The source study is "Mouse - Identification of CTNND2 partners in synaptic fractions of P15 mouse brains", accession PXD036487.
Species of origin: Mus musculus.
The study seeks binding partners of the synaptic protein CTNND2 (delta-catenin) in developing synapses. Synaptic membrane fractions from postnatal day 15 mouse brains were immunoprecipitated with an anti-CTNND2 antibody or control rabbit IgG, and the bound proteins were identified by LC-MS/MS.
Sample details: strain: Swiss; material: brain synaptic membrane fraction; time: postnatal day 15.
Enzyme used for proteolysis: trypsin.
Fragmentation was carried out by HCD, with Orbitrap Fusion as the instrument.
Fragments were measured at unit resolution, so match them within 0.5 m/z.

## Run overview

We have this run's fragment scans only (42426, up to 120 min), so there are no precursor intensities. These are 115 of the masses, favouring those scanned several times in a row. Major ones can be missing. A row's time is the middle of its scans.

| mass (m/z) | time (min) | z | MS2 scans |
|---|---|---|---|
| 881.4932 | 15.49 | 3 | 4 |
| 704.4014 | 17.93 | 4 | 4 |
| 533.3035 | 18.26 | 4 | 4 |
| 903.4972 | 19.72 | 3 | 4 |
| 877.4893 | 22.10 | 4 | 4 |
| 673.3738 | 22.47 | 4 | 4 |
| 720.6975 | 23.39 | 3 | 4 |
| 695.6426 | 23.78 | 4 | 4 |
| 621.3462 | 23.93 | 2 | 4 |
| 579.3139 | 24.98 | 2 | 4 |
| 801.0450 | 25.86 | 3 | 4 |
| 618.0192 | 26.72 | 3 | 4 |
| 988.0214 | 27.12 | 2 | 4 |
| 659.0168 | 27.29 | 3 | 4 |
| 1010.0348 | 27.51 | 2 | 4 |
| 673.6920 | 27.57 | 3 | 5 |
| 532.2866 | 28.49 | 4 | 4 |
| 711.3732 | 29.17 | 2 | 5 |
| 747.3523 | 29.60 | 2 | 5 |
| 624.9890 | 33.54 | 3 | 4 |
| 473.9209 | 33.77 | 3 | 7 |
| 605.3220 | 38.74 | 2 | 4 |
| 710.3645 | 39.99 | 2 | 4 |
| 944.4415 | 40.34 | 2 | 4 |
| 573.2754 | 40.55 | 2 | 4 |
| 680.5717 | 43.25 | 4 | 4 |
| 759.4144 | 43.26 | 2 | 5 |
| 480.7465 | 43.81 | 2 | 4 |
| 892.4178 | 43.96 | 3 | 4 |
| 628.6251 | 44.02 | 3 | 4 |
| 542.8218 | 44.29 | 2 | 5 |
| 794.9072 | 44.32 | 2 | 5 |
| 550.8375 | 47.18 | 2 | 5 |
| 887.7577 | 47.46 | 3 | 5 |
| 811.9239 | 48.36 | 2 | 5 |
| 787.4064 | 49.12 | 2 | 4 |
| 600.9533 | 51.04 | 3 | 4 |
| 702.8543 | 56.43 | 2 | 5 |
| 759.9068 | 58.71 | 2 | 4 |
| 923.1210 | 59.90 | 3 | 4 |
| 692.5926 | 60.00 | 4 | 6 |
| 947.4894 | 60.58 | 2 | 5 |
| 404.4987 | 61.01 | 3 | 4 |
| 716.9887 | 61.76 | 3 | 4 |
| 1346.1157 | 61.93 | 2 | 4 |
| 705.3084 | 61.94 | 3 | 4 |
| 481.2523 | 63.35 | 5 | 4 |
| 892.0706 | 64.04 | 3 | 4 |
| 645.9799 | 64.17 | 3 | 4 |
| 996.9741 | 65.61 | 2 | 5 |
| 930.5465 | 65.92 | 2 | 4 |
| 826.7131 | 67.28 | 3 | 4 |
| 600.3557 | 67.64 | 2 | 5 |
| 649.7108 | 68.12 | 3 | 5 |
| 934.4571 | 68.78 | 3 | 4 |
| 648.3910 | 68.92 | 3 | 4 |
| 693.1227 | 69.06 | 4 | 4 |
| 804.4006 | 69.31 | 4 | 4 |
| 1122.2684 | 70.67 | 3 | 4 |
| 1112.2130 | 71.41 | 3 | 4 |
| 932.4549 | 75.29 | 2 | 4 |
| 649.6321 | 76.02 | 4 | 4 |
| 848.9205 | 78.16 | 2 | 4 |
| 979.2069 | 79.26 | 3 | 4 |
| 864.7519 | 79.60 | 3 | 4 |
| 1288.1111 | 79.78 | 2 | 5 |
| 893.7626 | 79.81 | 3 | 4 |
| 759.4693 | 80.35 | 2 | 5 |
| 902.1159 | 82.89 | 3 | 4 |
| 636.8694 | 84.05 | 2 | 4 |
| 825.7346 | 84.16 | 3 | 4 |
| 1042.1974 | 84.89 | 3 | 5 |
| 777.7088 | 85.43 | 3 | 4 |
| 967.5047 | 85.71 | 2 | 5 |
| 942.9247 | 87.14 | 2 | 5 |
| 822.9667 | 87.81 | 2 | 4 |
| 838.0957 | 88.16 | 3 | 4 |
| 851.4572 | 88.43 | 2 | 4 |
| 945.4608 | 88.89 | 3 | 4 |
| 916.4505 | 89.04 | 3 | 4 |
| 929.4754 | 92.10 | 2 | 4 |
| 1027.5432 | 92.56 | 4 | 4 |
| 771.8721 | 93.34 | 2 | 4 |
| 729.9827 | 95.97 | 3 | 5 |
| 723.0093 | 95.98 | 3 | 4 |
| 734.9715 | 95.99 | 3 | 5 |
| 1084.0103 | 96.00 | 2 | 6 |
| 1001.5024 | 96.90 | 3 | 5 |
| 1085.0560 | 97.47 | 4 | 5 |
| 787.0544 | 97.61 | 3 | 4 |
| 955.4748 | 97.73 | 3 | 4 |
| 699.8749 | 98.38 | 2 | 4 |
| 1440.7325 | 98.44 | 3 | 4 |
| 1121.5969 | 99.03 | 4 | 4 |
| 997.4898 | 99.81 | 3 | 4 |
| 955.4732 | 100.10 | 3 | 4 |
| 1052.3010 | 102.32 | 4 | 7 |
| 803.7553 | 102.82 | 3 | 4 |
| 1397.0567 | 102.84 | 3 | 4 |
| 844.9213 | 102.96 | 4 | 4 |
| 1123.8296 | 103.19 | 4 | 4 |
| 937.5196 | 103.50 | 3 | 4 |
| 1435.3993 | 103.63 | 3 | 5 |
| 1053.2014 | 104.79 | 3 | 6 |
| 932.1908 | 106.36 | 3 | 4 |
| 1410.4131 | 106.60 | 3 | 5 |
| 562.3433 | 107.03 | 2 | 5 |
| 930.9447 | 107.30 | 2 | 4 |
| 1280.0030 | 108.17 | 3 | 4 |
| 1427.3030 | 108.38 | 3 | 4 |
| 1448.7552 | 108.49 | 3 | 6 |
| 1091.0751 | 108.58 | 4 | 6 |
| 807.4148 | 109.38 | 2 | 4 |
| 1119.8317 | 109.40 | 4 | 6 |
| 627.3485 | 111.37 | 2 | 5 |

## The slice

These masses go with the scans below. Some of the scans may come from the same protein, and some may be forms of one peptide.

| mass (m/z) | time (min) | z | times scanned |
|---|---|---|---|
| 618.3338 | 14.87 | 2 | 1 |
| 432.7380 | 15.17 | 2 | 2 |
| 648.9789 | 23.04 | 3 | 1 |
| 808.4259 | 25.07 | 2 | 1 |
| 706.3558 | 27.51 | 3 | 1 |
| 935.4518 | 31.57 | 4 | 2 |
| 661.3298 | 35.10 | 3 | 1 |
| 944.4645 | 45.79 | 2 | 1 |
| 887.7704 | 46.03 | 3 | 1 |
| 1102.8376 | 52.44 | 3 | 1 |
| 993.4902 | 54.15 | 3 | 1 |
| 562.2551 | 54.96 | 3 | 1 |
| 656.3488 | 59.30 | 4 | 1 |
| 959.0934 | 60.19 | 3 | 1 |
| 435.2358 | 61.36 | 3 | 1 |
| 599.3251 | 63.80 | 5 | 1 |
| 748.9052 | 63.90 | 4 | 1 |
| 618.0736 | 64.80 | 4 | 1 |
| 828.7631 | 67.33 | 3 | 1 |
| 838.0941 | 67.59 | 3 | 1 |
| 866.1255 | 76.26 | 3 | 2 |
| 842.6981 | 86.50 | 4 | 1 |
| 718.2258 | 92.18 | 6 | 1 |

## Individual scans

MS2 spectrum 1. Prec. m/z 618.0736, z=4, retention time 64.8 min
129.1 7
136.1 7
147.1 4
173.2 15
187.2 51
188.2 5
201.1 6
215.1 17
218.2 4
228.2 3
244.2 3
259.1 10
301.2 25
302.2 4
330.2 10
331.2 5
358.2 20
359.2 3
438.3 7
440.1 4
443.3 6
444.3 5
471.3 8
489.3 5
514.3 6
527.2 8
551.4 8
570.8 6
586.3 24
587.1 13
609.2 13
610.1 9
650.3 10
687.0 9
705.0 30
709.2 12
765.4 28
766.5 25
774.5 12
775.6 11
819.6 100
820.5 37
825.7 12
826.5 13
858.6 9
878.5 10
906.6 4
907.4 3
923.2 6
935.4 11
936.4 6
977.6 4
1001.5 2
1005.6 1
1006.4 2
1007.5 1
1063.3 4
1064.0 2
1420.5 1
Identified fragments: none
Putative peptide: none found

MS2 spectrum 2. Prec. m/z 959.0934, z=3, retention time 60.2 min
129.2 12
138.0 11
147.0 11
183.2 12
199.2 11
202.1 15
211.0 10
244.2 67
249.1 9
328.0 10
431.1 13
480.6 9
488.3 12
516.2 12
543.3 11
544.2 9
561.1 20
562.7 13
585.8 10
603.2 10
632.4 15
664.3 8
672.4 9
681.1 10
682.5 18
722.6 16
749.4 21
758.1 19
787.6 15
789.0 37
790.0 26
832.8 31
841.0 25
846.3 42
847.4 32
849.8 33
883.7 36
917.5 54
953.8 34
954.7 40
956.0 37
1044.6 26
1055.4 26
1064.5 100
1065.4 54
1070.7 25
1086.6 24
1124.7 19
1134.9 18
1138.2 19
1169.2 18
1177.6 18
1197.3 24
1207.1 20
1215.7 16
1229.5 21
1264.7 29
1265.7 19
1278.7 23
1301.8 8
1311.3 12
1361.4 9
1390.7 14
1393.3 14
Identified fragments: y1-H2O 129.2; y1 147.0; y2 244.2; b6-H2O 543.3; y5 544.2; b6 561.1; b16²⁺ 749.4; b18-H2O²⁺ 841.0; y8 846.3; b18²⁺ 849.8; y9 917.5; y10 1064.5; y10 isotope 1065.4; y11 1177.6; y12 1264.7; y12 isotope 1265.7
Putative peptide: SGSDDVTNAGYSAANSNSIFANSTNADPK
Probability correct: 90%
From: BRD4-interacting chromatin-remodeling complex-associated protein-like (Bicral, Q8CHH5)

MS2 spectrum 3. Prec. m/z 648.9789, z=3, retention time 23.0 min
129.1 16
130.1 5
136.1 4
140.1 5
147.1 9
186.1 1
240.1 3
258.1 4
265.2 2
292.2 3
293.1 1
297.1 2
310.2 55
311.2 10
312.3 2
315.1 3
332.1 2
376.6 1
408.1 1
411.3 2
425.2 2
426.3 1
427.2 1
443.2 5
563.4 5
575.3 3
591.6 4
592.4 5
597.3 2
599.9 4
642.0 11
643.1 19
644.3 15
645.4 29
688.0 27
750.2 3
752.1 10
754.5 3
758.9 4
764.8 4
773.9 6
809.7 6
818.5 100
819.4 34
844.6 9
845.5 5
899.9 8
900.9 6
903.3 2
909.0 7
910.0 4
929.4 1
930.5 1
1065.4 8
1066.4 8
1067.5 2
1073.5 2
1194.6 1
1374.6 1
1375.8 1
Identified fragments: b2 129.1; imm Y 136.1; y1 147.1; b3-H2O 240.1; b3 258.1; b4-H2O 297.1; y2 310.2; b4 315.1; b5 443.2; y16³⁺ 563.4; b12²⁺ 575.3; p-H2O³⁺ 643.1; y13²⁺ 688.0; y14²⁺ or b16-H2O²⁺ 752.1; b17²⁺ 818.5; y16²⁺ 844.6; y17²⁺ 909.0; b10 929.4; y10 1073.5; y13 1374.6
Putative peptide: GAEGQKPGFGYGGRASDYK
Probability correct: 99%
From: Isoform 4 of Myelin basic protein (Mbp, P04370-4) (or a close relative)

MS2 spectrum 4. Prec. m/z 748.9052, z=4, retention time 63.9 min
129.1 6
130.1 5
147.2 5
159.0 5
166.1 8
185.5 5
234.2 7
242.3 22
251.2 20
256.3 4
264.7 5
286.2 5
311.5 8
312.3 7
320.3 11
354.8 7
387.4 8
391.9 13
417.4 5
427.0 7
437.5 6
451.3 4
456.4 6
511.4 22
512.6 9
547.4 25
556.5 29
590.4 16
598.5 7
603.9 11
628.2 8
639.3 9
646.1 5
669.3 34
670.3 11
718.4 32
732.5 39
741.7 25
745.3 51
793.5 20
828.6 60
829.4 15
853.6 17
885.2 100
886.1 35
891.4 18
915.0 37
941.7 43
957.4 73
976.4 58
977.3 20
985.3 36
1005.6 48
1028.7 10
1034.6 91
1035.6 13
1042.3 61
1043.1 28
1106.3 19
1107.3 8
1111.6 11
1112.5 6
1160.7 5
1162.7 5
Identified fragments: y1-H2O 129.1; y1 147.2; b2 251.2; b7²⁺ 391.9; b4 451.3; b10²⁺ 556.5; b5 598.5; y15³⁺ 628.2; b6 or b12²⁺ 669.3; y13²⁺ 828.6; y14²⁺ 885.2; y22³⁺ 891.4; y23³⁺ 915.0; y15²⁺ 941.7; y16²⁺ 985.3; y17²⁺ 1042.3; y18²⁺ 1106.3; b10 1111.6; b10 isotope 1112.5; b20²⁺ 1160.7; y19²⁺ 1162.7
Putative peptide: IHAEFALQNSLLAQEEQRQLQRLEK
Probability correct: 99%
From: E3 ubiquitin-protein ligase TRIM21 (Trim21, Q62191)

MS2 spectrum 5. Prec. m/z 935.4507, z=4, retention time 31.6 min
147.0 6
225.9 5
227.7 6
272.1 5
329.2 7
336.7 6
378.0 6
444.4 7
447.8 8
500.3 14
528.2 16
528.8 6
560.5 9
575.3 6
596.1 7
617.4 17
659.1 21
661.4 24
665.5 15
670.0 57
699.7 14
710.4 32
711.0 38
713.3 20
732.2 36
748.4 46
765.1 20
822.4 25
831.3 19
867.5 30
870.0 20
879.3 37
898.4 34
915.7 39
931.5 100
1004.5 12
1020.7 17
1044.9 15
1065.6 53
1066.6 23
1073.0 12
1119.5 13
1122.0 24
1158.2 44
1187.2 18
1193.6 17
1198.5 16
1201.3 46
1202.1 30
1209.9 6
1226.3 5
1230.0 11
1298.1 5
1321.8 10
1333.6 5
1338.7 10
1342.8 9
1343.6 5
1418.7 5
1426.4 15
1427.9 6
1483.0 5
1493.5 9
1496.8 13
Identified fragments: y1 147.0; b3 272.1; y5 500.3; b10²⁺ 560.5; y13²⁺ 670.0; b20³⁺ 711.0; y14²⁺ 713.3; b21³⁺ 748.4; y8-NH3 867.5; y18²⁺ 898.4; b17²⁺ 915.7; b20²⁺ 1065.6; b10 1119.5; b21²⁺ 1122.0; b35³⁺ 1198.5; b23²⁺ 1201.3; y13-NH3 1321.8; b26-H2O²⁺ 1333.6; y13 1338.7; b26²⁺ 1342.8; y15 1496.8
Putative peptide: ALSFDNRGEEHRASSATDGQLASPGENGEVRPGQAK
Probability correct: 90%
From: Protein kinase C epsilon type (Prkce, P16054)

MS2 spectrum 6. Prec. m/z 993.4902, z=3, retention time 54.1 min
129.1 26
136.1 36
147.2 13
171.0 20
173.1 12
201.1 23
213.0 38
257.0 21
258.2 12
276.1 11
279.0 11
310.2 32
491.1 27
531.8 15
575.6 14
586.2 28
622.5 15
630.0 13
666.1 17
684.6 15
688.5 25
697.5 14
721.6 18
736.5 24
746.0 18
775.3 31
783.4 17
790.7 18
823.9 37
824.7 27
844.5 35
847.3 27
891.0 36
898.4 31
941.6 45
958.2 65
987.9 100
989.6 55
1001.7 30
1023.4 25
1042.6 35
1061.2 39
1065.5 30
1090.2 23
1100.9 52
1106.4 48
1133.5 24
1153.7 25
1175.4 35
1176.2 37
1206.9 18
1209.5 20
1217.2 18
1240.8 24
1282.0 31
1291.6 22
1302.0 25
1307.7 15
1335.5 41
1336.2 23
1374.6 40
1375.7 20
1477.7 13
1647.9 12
Relative to scan 3, this peptide measures about 1033.53 Da heavier. The peaks in common include that scan's y1, y2, y13 and y16²⁺. Moved by the same mass, divided by the ion's charge: that scan's b3 to 1291.6 (b12 here), b17²⁺ to 1335.5 (b26²⁺ here).
Identified fragments: y1-H2O 129.1; imm Y 136.1; y1 147.2; b2 171.0; y3²⁺ 213.0; y2 310.2; y16²⁺ 844.5; p-H2O³⁺ 987.9; b12 1291.6; b26²⁺ 1335.5; y13 1374.6; y13 isotope 1375.7
Putative peptide: GLSLSRFSWGAEGQKPGFGYGGRASDYK
Probability correct: 90%
From: Isoform 4 of Myelin basic protein (Mbp, P04370-4) (or a close relative)

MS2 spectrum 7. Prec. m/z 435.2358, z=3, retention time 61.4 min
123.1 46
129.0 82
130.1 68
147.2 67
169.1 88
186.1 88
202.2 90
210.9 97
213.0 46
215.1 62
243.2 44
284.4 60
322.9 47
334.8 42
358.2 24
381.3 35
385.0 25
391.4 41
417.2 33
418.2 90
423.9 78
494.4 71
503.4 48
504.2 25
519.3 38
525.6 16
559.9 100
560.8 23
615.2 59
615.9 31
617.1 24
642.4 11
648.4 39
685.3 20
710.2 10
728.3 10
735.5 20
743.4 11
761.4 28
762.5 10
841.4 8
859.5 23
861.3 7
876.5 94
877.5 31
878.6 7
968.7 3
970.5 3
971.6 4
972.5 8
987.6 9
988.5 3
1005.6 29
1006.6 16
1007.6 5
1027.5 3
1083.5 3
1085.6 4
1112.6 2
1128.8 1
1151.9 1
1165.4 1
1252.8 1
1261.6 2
Identified fragments: y1 147.2; b2-NH3 169.1; b2 186.1; y6²⁺ 381.3; y3 391.4; y8²⁺ 503.4; y4 519.3; y9²⁺ 559.9; y5 648.4; y6 761.4; y6 isotope 762.5; y7-NH3 859.5; y7 876.5; y7 isotope 877.5; y8-H2O 987.6; y8-H2O isotope 988.5; y8 1005.6; y8 isotope 1006.6; b9-NH3 1027.5
Putative peptide: GQLEDLEKMIK
Probability correct: 99%
From: Girdin (Ccdc88a, Q5SNZ0)

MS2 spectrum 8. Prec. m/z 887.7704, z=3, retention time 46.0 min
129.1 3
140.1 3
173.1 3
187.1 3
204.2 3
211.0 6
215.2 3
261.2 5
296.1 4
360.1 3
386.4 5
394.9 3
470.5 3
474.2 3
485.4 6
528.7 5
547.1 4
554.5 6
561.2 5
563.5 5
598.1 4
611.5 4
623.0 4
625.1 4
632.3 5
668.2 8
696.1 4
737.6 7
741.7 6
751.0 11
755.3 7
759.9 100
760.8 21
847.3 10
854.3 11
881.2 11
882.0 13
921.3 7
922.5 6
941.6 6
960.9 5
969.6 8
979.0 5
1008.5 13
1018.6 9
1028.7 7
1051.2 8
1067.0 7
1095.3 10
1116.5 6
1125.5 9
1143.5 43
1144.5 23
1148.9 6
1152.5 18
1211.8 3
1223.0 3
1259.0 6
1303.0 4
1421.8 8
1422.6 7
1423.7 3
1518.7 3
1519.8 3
Identified fragments: y1-H2O 129.1; y2 261.2; y3 360.1; y4 474.2; b9²⁺ 485.4; b10²⁺ 528.7; y5 561.2; y6 632.3; b6 668.2; y16-H2O²⁺ 751.0; y16²⁺ 759.9; y18²⁺ 847.3; b8 854.3; p-H2O³⁺ 882.0; y9 921.3; b9 969.6; y10 1008.5; b22²⁺ 1051.2; y11 or y23²⁺ 1095.3; b11-H2O 1125.5; b11 1143.5; b11 isotope 1144.5; y12 1152.5; y16 1518.7; y16 isotope 1519.8
Putative peptide: DSRLPVSVDSSPPTAGSSSTTASNVNK
Probability correct: 99%
From: Girdin (Ccdc88a, Q5SNZ0)

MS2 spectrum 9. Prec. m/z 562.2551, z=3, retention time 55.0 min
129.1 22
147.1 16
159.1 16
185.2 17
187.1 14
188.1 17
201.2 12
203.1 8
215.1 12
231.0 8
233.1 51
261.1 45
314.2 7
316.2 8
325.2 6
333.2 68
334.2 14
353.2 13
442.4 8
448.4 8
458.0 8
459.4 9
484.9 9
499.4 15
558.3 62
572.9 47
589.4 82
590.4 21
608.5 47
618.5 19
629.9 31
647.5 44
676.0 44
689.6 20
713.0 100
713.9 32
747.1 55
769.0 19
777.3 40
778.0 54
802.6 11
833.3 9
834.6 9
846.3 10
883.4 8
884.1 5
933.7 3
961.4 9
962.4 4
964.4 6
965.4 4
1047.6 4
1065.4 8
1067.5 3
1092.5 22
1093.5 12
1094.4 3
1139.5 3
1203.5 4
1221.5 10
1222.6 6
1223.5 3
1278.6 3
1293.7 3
Identified fragments: y1-H2O 129.1; y1 147.1; imm W 159.1; a2 233.1; b2 261.1; y2-NH3 316.2; y2 333.2; y5²⁺ 353.2; y3 448.4; y10²⁺ 647.5; y11²⁺ 713.0; y12²⁺ 777.3; y6 833.3; y7 964.4; y7 isotope 965.4; y8-H2O 1047.6; y8 1065.4; y10 1293.7
Putative peptide: MEMDLTMQRTDWK
Probability correct: 99%
From: E3 ubiquitin-protein ligase TRIM21 (Trim21, Q62191)

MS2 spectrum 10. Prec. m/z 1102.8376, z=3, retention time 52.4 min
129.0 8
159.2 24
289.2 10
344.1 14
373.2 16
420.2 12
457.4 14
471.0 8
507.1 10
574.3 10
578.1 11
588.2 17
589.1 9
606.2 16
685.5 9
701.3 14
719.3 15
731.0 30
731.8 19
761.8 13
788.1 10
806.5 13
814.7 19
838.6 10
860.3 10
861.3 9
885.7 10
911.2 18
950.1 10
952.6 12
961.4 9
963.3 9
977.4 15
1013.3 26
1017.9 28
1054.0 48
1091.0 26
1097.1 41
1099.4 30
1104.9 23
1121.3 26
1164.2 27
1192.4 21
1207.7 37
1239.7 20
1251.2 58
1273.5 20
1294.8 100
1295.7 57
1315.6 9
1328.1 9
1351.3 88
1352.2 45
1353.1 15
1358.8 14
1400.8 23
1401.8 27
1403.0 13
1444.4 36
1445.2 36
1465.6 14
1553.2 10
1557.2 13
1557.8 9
Identified fragments: b4 289.2; y3 373.2; b5 420.2; b6 507.1; b7-H2O 588.2; b7-H2O isotope 589.1; b7 606.2; b8-H2O 701.3; b8 719.3; b9 806.5; y26³⁺ 963.3; y17²⁺ 1013.3; b20²⁺ 1017.9; p-H2O³⁺ 1097.1; y20²⁺ 1164.2; y21²⁺ 1207.7; y22²⁺ 1251.2; y11 1273.5; y23²⁺ 1294.8; y24²⁺ 1351.3; y25²⁺ 1400.8; y26²⁺ 1444.4
Putative peptide: SGSGMSVISSSSVDQRLPEEPSSEDEQQPEK
Probability correct: 90%
From: Intersectin-1 (Itsn1, Q9Z0R4)

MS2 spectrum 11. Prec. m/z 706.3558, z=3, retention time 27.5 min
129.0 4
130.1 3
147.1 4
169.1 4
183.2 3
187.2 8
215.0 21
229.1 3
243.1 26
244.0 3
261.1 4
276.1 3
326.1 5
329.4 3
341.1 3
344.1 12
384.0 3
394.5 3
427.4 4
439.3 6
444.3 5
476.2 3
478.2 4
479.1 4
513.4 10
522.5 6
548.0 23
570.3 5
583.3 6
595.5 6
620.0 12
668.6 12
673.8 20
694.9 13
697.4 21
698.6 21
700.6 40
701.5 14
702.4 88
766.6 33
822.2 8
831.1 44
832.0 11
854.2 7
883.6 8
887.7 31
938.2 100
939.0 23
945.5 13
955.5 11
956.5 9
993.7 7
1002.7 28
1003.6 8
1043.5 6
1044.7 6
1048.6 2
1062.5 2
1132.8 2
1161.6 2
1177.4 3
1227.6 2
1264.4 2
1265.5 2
Identified fragments: y1-H2O 129.0; y1 147.1; a2 215.0; b2 243.1; b3-H2O 326.1; b3 344.1; b4-H2O 439.3; y16³⁺ 668.6; b6-NH3 697.4; p-H2O³⁺ 700.6; y5 or y11²⁺ 702.4; y12²⁺ 766.6; y13²⁺ 831.1; y14²⁺ 887.7; y15²⁺ 938.2; y16²⁺ 1002.7
Putative peptide: LETLEQENSELERENRK
Probability correct: 99%
From: Girdin (Ccdc88a, Q5SNZ0)

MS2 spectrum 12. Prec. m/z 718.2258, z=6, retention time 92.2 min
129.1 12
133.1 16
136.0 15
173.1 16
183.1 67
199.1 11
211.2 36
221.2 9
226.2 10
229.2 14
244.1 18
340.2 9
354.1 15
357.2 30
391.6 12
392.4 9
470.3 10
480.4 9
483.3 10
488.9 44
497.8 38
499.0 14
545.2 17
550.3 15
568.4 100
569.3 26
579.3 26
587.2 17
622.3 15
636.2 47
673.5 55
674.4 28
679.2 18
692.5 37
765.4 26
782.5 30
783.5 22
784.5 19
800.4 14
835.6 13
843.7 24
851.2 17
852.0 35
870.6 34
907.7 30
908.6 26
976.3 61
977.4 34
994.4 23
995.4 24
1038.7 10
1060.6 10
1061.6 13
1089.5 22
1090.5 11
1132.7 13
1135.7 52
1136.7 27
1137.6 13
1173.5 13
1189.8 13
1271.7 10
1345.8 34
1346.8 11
Identified fragments: y1-H2O 129.1; b4²⁺ 226.2; b6²⁺ 340.2; y4-H2O 483.3; b9²⁺ 497.8; b5 550.3; y11²⁺ 568.4; y13²⁺ 673.5; b6 679.2; b14²⁺ or y7-NH3 765.4; y7 782.5; y16²⁺ 852.0; b9 994.4; y10 1038.7; b10-H2O or b30³⁺ 1089.5; b21²⁺ 1132.7; y11 1135.7; y11 isotope 1136.7; y13 1345.8; y13 isotope 1346.8
Putative peptide: NAQHVEVESIPLPDMPHAPSNILIQDIPLPGAQPPSILKK
Probability correct: 90%
From: WW domain-binding protein 11 (Wbp11, Q923D5)

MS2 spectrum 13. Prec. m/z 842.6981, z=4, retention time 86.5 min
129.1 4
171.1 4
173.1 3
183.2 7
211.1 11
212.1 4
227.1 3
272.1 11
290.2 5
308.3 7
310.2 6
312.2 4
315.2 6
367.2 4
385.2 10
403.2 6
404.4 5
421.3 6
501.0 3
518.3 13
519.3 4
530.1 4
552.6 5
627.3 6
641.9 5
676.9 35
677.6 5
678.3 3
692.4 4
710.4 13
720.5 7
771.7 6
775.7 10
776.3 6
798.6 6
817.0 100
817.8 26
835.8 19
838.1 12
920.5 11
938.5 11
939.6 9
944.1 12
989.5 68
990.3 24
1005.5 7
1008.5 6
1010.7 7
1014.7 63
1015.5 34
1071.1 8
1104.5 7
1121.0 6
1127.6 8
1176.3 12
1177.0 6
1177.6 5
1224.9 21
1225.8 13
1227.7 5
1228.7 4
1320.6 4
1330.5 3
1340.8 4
Identified fragments: y1-H2O 129.1; b2-H2O 171.1; b3-H2O 272.1; b3 290.2; y3 315.2; b4-H2O 385.2; b4 403.2; y8²⁺ 421.3; y5 530.1; y6 627.3; y12²⁺ 641.9; y19³⁺ 676.9; b7-H2O 692.4; b7 710.4; y23³⁺ 817.0; p-H2O⁴⁺ 838.1; b9 or b18²⁺ 920.5; y28³⁺ 989.5; y19²⁺ 1014.7; y20²⁺ 1071.1; y21²⁺ 1127.6; y22²⁺ 1176.3; y11-H2O 1177.6; y23²⁺ 1224.9; b12 1227.7; b12 isotope 1228.7; b13 1340.8
Putative peptide: TSTLPPLPLPPLLPGDDDMDSPKETLPSKPAK
Probability correct: 90%
From: Cyclin-dependent kinase 12 (Cdk12, Q14AX6)

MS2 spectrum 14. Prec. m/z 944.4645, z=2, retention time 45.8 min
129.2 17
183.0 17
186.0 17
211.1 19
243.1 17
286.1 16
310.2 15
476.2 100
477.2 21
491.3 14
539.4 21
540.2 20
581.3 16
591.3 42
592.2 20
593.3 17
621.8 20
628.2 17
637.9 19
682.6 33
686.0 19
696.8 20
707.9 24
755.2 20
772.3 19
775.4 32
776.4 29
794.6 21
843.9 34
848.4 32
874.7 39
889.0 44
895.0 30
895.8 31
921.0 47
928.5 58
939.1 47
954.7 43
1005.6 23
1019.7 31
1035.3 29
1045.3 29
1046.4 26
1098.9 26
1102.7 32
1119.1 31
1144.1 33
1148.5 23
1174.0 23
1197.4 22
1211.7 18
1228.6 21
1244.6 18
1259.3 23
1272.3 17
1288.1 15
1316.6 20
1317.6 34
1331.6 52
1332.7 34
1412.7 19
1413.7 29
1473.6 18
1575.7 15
Identified fragments: y1-H2O 129.2; b2 186.0; b3 243.1; a4 286.1; y4 476.2; y4 isotope 477.2; y5 591.3; y5 isotope 592.2; b9-NH3 755.2; b9 772.3; y7 775.4; y12 1244.6; y13 1331.6; y13 isotope 1332.7; b16 or y14-H2O 1412.7; y14-NH3 1413.7
Putative peptide: GQGAGSVSQANGVAIDPTMK
Probability correct: 99%
From: Nitric oxide synthase 1 (Nos1, Q9Z0J4)

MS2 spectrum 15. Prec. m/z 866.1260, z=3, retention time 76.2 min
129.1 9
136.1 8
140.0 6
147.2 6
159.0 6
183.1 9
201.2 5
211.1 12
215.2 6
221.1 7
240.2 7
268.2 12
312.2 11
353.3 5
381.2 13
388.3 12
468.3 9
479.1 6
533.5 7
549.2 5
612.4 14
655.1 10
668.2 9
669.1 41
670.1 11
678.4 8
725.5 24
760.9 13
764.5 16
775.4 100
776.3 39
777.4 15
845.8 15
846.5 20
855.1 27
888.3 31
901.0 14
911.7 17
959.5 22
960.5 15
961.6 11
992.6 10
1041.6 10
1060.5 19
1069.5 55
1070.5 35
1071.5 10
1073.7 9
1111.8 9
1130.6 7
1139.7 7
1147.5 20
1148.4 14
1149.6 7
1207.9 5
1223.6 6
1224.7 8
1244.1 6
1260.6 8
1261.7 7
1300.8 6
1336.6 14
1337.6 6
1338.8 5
Identified fragments: y1-H2O 129.1; y1 147.2; y8²⁺ 388.3; b12²⁺ 612.4; b13²⁺ 669.1; y7 or y14-H2O²⁺ 678.4; b14²⁺ 725.5; y16²⁺ 764.5; y8 775.4; y8 isotope 776.3; b17-H2O²⁺ 845.8; b17²⁺ 855.1; y9 888.3; b18²⁺ 911.7; y10 959.5; y10 isotope 960.5; a10 1041.6; y11 1060.5; b10 1069.5; b10 isotope 1070.5; y22²⁺ 1111.8; y12-NH3 1130.6; y12 1147.5; y12 isotope 1148.4; b12 1223.6; y13 1260.6; y13 isotope 1261.7; b13 1336.6; b13 isotope 1337.6
Putative peptide: TTDGLRPSQIPGLLSTALPGQDSGSK
Probability correct: 99%
From: BRD4-interacting chromatin-remodeling complex-associated protein-like (Bicral, Q8CHH5)

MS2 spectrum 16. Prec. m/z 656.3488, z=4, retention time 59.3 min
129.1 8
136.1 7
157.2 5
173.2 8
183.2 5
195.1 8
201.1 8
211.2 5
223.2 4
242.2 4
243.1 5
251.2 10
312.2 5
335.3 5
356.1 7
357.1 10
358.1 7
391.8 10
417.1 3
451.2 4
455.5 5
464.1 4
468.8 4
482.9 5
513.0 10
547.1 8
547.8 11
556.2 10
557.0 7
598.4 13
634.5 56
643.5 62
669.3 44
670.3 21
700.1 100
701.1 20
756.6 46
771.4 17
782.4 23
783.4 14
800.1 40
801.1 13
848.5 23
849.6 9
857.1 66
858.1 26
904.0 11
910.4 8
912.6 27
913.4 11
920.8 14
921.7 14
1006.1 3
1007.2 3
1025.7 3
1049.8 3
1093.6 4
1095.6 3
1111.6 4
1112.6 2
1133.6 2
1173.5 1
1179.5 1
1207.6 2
Compared with scan 4, the neutral mass is about 370.23 Da lighter. Recurring here: that scan's b2, b4, b5, b7²⁺, b10 and b10²⁺. Moved by the same mass, divided by the ion's charge: that scan's y13²⁺ to 643.5 (y10²⁺ here), y14²⁺ to 700.1 (y11²⁺ here), y15²⁺ to 756.6 (y12²⁺ here), y16²⁺ to 800.1 (y13²⁺ here), y17²⁺ to 857.1 (y14²⁺ here).
Identified fragments: y1-H2O 157.2; a2 223.2; b2 251.2; b6²⁺ 335.3; b7²⁺ 391.8; b4 451.2; b9²⁺ 513.0; b10²⁺ 556.2; b5 598.4; y10²⁺ 643.5; b6 or b12²⁺ 669.3; y11²⁺ 700.1; y12²⁺ 756.6; b7 782.4; b7 isotope 783.4; y13²⁺ 800.1; y14²⁺ 857.1; b8 910.4; y15²⁺ 920.8; b10-H2O 1093.6; b10 1111.6; b10 isotope 1112.6; b11-NH3 1207.6
Putative peptide: IHAEFALQNSLLAQEEQRQLQR
Probability correct: 90%
From: E3 ubiquitin-protein ligase TRIM21 (Trim21, Q62191)

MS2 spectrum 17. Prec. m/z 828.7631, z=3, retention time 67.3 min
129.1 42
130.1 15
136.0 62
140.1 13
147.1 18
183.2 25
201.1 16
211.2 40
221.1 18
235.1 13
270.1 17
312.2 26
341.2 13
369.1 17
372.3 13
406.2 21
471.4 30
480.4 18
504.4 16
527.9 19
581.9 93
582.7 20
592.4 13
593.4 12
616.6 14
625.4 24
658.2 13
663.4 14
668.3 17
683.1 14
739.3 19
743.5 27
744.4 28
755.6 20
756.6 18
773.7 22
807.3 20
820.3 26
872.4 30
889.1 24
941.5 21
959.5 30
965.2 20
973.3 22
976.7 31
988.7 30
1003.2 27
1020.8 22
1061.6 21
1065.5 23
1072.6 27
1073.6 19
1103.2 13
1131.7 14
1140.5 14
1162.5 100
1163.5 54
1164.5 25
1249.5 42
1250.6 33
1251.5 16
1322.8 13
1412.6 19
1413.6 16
Identified fragments: y1-H2O 129.1; imm Y 136.0; y1 147.1; a2 235.1; y3 406.2; b9²⁺ 480.4; b4 504.4; y10²⁺ 581.9; y5 592.4; y11²⁺ 625.4; y14²⁺ 807.3; b8 872.4; b9-H2O 941.5; b9 959.5; y9 1065.5; b10 1072.6; b10 isotope 1073.6; y10 1162.5; y10 isotope 1163.5; y11 1249.5; y11 isotope 1250.6; b12 1322.8; y12 1412.6; y12 isotope 1413.6
Putative peptide: VYKLPTAVSLYSPTDEQSVMQK
Probability correct: 99%
From: Protein piccolo (Pclo, Q9QYX7)

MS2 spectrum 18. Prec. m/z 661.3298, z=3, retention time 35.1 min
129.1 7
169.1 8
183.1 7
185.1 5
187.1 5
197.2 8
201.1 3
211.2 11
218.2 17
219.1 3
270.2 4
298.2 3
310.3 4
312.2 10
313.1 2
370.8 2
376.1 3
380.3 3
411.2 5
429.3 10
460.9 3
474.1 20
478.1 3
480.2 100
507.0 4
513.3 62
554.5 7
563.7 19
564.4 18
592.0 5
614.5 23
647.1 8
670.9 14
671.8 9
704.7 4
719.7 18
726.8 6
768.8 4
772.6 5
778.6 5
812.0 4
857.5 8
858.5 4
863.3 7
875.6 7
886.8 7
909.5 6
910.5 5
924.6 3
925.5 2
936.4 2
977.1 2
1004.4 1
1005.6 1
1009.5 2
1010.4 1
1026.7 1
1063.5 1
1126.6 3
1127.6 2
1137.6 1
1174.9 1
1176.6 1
Identified fragments: none
Putative peptide: no peptide assigned

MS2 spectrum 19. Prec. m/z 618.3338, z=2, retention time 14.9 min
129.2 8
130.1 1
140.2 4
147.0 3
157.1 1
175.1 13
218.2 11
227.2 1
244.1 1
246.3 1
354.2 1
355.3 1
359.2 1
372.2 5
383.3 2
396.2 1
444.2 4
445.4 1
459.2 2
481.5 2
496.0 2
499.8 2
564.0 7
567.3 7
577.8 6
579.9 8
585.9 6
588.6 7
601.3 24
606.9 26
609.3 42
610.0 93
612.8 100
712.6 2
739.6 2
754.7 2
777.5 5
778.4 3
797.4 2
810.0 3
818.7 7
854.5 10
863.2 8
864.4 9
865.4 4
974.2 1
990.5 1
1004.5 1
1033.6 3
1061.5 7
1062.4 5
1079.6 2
Identified fragments: y1 175.1; b3 372.2; b4 459.2; y5 567.3; p-H2O²⁺ 609.3; y7 777.5; y7 isotope 778.4; y8 864.4; y8 isotope 865.4; b9 990.5; a10 1033.6; b10 1061.5; b10 isotope 1062.4
Putative peptide: QSRSPLPSHAR
Probability correct: 99%
From: Isoform 4 of Myelin basic protein (Mbp, P04370-4)

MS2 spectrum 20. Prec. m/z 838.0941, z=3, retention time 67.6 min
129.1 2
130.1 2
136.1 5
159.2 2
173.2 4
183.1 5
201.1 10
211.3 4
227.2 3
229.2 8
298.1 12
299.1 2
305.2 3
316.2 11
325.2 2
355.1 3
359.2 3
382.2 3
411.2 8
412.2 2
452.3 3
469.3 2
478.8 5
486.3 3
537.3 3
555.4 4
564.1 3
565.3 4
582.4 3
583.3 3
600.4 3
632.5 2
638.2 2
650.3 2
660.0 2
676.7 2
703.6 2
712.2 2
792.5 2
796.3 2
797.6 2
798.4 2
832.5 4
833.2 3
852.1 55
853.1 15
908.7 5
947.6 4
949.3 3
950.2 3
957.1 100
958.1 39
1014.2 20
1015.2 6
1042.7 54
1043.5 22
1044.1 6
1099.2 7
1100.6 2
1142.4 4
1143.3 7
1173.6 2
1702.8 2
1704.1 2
Identified fragments: y1-H2O 129.1; a2 or y2-NH3 201.1; b2 229.2; b3-H2O 298.1; y3 305.2; b3 316.2; b4-H2O 411.2; b4-H2O isotope 412.2; b5 486.3; y6 564.1; b6-NH3 583.3; b6 600.4; y15²⁺ 703.6; b8-H2O 792.5; y18²⁺ 852.1; y19²⁺ 908.7; y20²⁺ 957.1; y21²⁺ 1014.2; y22²⁺ 1042.7; y23²⁺ 1099.2; y18 1702.8
Putative peptide: DLSIGNPIPTVVSGARGNAESGDSAK
Probability correct: 90%
From: a variant or close relative of SR-related and CTD-associated factor 4 (Scaf4, Q7TSH6)

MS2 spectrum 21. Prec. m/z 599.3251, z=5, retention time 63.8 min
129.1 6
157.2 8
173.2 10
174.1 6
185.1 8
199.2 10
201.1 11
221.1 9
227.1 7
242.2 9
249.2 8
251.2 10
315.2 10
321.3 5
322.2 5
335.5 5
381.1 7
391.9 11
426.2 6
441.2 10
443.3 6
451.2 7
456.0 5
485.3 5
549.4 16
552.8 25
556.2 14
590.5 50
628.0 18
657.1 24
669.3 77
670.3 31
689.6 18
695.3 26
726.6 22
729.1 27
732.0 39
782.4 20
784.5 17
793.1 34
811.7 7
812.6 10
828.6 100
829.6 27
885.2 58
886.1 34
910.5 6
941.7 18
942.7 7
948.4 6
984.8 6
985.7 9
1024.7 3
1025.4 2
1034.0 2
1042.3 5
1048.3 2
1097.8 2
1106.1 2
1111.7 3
Same neutral mass as scan 4, in a different charge state and at about the same time. Recurring here: scan 4's b7²⁺, b10, b10²⁺, y13²⁺, y14²⁺, y15²⁺, y15³⁺ and y17²⁺.
Identified fragments: y1-H2O 129.1; b2 251.2; b6²⁺ 335.5; b7²⁺ 391.9; b4 451.2; b8²⁺ 456.0; y13³⁺ 552.8; b10²⁺ 556.2; y14³⁺ 590.5; y15³⁺ 628.0; y16³⁺ 657.1; b6 or b12²⁺ 669.3; y17³⁺ 695.3; y11²⁺ 729.1; b7 782.4; y12²⁺ 793.1; y13²⁺ 828.6; y14²⁺ 885.2; b8 910.5; y15²⁺ 941.7; b9 1024.7; y17²⁺ 1042.3; b10 1111.7
Putative peptide: IHAEFALQNSLLAQEEQRQLQRLEK
Probability correct: 99%
From: E3 ubiquitin-protein ligase TRIM21 (Trim21, Q62191)

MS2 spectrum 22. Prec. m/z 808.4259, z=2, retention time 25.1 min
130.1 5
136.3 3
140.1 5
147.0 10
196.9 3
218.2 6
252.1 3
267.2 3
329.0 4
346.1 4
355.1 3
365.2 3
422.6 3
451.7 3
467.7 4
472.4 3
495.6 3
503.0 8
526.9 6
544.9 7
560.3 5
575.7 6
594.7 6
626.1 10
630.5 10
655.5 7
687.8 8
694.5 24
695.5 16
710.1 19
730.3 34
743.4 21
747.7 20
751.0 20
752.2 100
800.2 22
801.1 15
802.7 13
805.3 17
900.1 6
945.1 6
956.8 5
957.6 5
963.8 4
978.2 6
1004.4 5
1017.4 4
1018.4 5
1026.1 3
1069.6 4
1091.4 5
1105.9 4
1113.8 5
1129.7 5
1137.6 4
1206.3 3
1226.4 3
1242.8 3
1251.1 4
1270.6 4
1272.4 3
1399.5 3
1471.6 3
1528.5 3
Identified fragments: y1-NH3 130.1; y1 147.0; y2 218.2; y3 346.1; y5 560.3; y10²⁺ 626.1; y11²⁺ 694.5; y12²⁺ 752.2; a9 1129.7; y9 1137.6; b10 1270.6
Putative peptide: IDHIYREETLQAK
Probability correct: 99%
From: Nitric oxide synthase 1 (Nos1, Q9Z0J4)

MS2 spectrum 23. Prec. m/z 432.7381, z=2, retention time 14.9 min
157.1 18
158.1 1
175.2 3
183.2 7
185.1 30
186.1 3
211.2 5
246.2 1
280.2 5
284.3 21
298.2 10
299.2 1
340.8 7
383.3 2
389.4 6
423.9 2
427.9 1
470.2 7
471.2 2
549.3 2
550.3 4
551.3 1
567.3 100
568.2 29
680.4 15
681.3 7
Identified fragments: a2 or y1-H2O 157.1; y1 175.2; b2 185.1; y2 246.2; b3-H2O 280.2; y5²⁺ 284.3; b3 298.2; y6²⁺ 340.8; y3 383.3; y7²⁺ 389.4; y4 470.2; y4 isotope 471.2; y5-H2O 549.3; y5-NH3 550.3; y5-NH3 isotope 551.3; y5 567.3; y5 isotope 568.2; y6 680.4; y6 isotope 681.3
Putative peptide: SPLPSHAR
Probability correct: 99%
From: Isoform 4 of Myelin basic protein (Mbp, P04370-4)

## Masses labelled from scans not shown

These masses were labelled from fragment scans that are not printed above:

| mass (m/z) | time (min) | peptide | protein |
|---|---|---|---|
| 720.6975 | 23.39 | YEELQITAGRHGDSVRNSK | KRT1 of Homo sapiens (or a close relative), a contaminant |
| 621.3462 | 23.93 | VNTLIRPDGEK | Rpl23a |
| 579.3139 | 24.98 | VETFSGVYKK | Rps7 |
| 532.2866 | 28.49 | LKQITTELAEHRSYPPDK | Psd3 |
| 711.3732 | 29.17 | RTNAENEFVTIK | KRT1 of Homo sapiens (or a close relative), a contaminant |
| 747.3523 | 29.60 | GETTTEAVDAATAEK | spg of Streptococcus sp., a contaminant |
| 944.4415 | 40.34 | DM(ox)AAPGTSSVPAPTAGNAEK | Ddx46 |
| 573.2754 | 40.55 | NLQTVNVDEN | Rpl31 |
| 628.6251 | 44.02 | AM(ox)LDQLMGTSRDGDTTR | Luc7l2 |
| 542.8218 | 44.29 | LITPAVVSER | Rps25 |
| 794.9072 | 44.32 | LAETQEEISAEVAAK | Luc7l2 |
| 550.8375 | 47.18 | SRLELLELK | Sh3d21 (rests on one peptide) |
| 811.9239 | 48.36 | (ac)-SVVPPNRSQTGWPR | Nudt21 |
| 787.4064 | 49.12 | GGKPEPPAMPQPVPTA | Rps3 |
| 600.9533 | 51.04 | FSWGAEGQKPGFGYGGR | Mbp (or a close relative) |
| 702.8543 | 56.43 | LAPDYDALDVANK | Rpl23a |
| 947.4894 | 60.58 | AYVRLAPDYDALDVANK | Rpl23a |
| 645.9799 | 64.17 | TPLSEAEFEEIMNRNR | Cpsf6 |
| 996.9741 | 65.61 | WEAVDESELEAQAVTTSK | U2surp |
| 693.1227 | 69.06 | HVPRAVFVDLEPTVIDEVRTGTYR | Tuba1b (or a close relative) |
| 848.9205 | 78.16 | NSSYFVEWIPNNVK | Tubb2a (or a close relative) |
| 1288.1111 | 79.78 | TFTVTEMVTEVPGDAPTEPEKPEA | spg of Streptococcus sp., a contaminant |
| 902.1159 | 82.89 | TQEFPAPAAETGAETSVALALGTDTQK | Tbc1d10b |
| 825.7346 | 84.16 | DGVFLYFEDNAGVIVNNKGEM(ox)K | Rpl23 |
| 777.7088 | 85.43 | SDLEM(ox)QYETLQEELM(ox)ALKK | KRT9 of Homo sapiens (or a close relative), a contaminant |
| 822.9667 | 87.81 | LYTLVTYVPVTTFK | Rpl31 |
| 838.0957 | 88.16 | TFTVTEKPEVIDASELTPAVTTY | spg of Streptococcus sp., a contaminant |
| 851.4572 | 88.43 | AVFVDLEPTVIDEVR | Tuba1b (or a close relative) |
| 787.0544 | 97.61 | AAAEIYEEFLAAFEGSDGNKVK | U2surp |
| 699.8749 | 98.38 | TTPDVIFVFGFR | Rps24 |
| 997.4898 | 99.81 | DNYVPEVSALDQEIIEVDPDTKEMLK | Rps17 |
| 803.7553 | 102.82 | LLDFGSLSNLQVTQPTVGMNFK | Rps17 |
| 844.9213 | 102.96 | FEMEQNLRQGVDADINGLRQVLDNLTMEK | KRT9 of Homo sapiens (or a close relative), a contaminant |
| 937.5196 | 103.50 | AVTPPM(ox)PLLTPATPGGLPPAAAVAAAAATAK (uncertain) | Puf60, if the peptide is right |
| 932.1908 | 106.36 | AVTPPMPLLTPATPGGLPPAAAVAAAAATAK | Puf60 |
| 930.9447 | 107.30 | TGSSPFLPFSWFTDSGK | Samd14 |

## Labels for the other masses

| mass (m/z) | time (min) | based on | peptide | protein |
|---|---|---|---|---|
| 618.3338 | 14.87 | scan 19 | QSRSPLPSHAR | Mbp |
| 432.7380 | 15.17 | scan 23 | SPLPSHAR | Mbp |
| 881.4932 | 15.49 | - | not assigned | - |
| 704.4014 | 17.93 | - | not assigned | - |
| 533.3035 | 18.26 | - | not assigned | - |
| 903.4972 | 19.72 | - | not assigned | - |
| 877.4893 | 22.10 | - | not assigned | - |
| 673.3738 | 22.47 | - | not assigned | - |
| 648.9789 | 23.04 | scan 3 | GAEGQKPGFGYGGRASDYK | Mbp (or a close relative) |
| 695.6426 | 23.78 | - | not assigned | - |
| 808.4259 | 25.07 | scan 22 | IDHIYREETLQAK | Nos1 |
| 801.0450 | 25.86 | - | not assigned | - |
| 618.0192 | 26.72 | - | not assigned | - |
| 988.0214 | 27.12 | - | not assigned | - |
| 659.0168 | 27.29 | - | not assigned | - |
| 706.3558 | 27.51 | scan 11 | LETLEQENSELERENRK | Ccdc88a |
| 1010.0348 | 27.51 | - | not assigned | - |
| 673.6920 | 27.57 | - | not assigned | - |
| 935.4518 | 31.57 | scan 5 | ALSFDNRGEEHRASSATDGQLASPGENGEVRPGQAK | Prkce |
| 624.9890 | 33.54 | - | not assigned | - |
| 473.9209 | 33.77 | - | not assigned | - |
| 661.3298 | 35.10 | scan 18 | not assigned | - |
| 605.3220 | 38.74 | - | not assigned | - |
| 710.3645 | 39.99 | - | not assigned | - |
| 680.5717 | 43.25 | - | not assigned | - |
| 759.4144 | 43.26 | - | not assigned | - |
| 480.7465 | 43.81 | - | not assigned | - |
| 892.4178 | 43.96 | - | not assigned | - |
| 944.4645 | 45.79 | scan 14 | GQGAGSVSQANGVAIDPTMK | Nos1 |
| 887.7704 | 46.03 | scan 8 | DSRLPVSVDSSPPTAGSSSTTASNVNK | Ccdc88a |
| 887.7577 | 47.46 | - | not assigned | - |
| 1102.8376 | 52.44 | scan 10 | SGSGMSVISSSSVDQRLPEEPSSEDEQQPEK | Itsn1 |
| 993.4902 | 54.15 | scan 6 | GLSLSRFSWGAEGQKPGFGYGGRASDYK | Mbp (or a close relative) |
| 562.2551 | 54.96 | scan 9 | MEMDLTMQRTDWK | Trim21 |
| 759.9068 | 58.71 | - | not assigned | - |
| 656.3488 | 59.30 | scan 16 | IHAEFALQNSLLAQEEQRQLQR | Trim21 |
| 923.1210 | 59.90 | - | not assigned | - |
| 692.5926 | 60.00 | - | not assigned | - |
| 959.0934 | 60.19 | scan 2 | SGSDDVTNAGYSAANSNSIFANSTNADPK | Bicral |
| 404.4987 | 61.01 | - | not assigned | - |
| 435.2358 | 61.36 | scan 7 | GQLEDLEKMIK | Ccdc88a |
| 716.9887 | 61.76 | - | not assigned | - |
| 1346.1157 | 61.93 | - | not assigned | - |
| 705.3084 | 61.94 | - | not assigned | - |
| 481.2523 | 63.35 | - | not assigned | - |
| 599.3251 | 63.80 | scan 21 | IHAEFALQNSLLAQEEQRQLQRLEK | Trim21 |
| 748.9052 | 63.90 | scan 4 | IHAEFALQNSLLAQEEQRQLQRLEK | Trim21 |
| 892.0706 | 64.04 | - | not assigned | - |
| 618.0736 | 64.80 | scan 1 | not assigned | - |
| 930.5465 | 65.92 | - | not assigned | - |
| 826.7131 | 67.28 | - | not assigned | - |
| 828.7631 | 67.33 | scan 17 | VYKLPTAVSLYSPTDEQSVMQK | Pclo |
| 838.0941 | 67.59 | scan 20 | DLSIGNPIPTVVSGARGNAESGDSAK | a variant or close relative of Scaf4 |
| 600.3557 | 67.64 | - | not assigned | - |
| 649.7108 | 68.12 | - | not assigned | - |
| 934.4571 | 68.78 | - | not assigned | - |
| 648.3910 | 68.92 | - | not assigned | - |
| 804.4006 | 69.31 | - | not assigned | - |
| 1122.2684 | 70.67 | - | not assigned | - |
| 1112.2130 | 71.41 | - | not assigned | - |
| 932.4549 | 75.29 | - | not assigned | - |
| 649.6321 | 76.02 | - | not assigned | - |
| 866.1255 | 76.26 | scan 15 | TTDGLRPSQIPGLLSTALPGQDSGSK | Bicral |
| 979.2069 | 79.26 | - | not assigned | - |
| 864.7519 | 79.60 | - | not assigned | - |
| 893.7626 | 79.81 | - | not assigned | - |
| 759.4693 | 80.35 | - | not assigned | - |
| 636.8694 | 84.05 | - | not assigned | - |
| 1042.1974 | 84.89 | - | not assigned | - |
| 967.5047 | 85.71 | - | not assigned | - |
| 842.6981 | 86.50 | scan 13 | TSTLPPLPLPPLLPGDDDMDSPKETLPSKPAK | Cdk12 |
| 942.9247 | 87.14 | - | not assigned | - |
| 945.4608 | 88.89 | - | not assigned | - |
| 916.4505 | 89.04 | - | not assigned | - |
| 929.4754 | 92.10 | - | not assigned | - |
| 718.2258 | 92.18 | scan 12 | NAQHVEVESIPLPDMPHAPSNILIQDIPLPGAQPPSILKK | Wbp11 |
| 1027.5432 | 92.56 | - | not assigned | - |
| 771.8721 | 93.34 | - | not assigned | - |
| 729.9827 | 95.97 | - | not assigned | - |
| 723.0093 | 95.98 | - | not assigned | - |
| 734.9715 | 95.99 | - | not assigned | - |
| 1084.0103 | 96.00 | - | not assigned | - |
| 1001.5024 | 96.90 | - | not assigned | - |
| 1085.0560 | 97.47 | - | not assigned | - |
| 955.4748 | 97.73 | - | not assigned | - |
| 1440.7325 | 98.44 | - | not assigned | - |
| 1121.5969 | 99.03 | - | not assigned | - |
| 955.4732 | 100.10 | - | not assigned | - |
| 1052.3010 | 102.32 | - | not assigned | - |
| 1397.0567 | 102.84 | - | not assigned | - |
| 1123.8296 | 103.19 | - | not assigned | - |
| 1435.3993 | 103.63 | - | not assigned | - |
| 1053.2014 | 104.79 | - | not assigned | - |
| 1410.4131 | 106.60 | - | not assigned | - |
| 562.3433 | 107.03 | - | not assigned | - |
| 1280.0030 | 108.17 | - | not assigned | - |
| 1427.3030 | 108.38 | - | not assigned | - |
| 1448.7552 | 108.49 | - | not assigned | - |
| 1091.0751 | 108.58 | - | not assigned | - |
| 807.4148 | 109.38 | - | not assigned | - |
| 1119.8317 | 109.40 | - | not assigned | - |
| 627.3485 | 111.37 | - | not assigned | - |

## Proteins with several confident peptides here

- Scans 2 and 15: 2 peptides of BRD4-interacting chromatin-remodeling complex-associated protein-like (Bicral, Q8CHH5). These scans cover residues 30-58 and 628-653 of its 1074 residues.
- Scans 3, 6, 19 and 23: 4 peptides of Isoform 4 of Myelin basic protein (Mbp, P04370-4). These scans cover residues 63-73 and 132-159 of its 195 residues. 2 of the peptides could also come from a close relative.
- Scans 4, 9, 16 and 21: 3 peptides of E3 ubiquitin-protein ligase TRIM21 (Trim21, Q62191). These scans cover residues 160-172 and 182-206 of its 470 residues.
- Scans 7, 8 and 11: 3 peptides of Girdin (Ccdc88a, Q5SNZ0). These scans cover residues 658-674, 1210-1220 and 1830-1856 of its 1873 residues.
- Scans 14 and 22: 2 peptides of Nitric oxide synthase 1 (Nos1, Q9Z0J4). These scans cover residues 166-185 and 1288-1300 of its 1429 residues.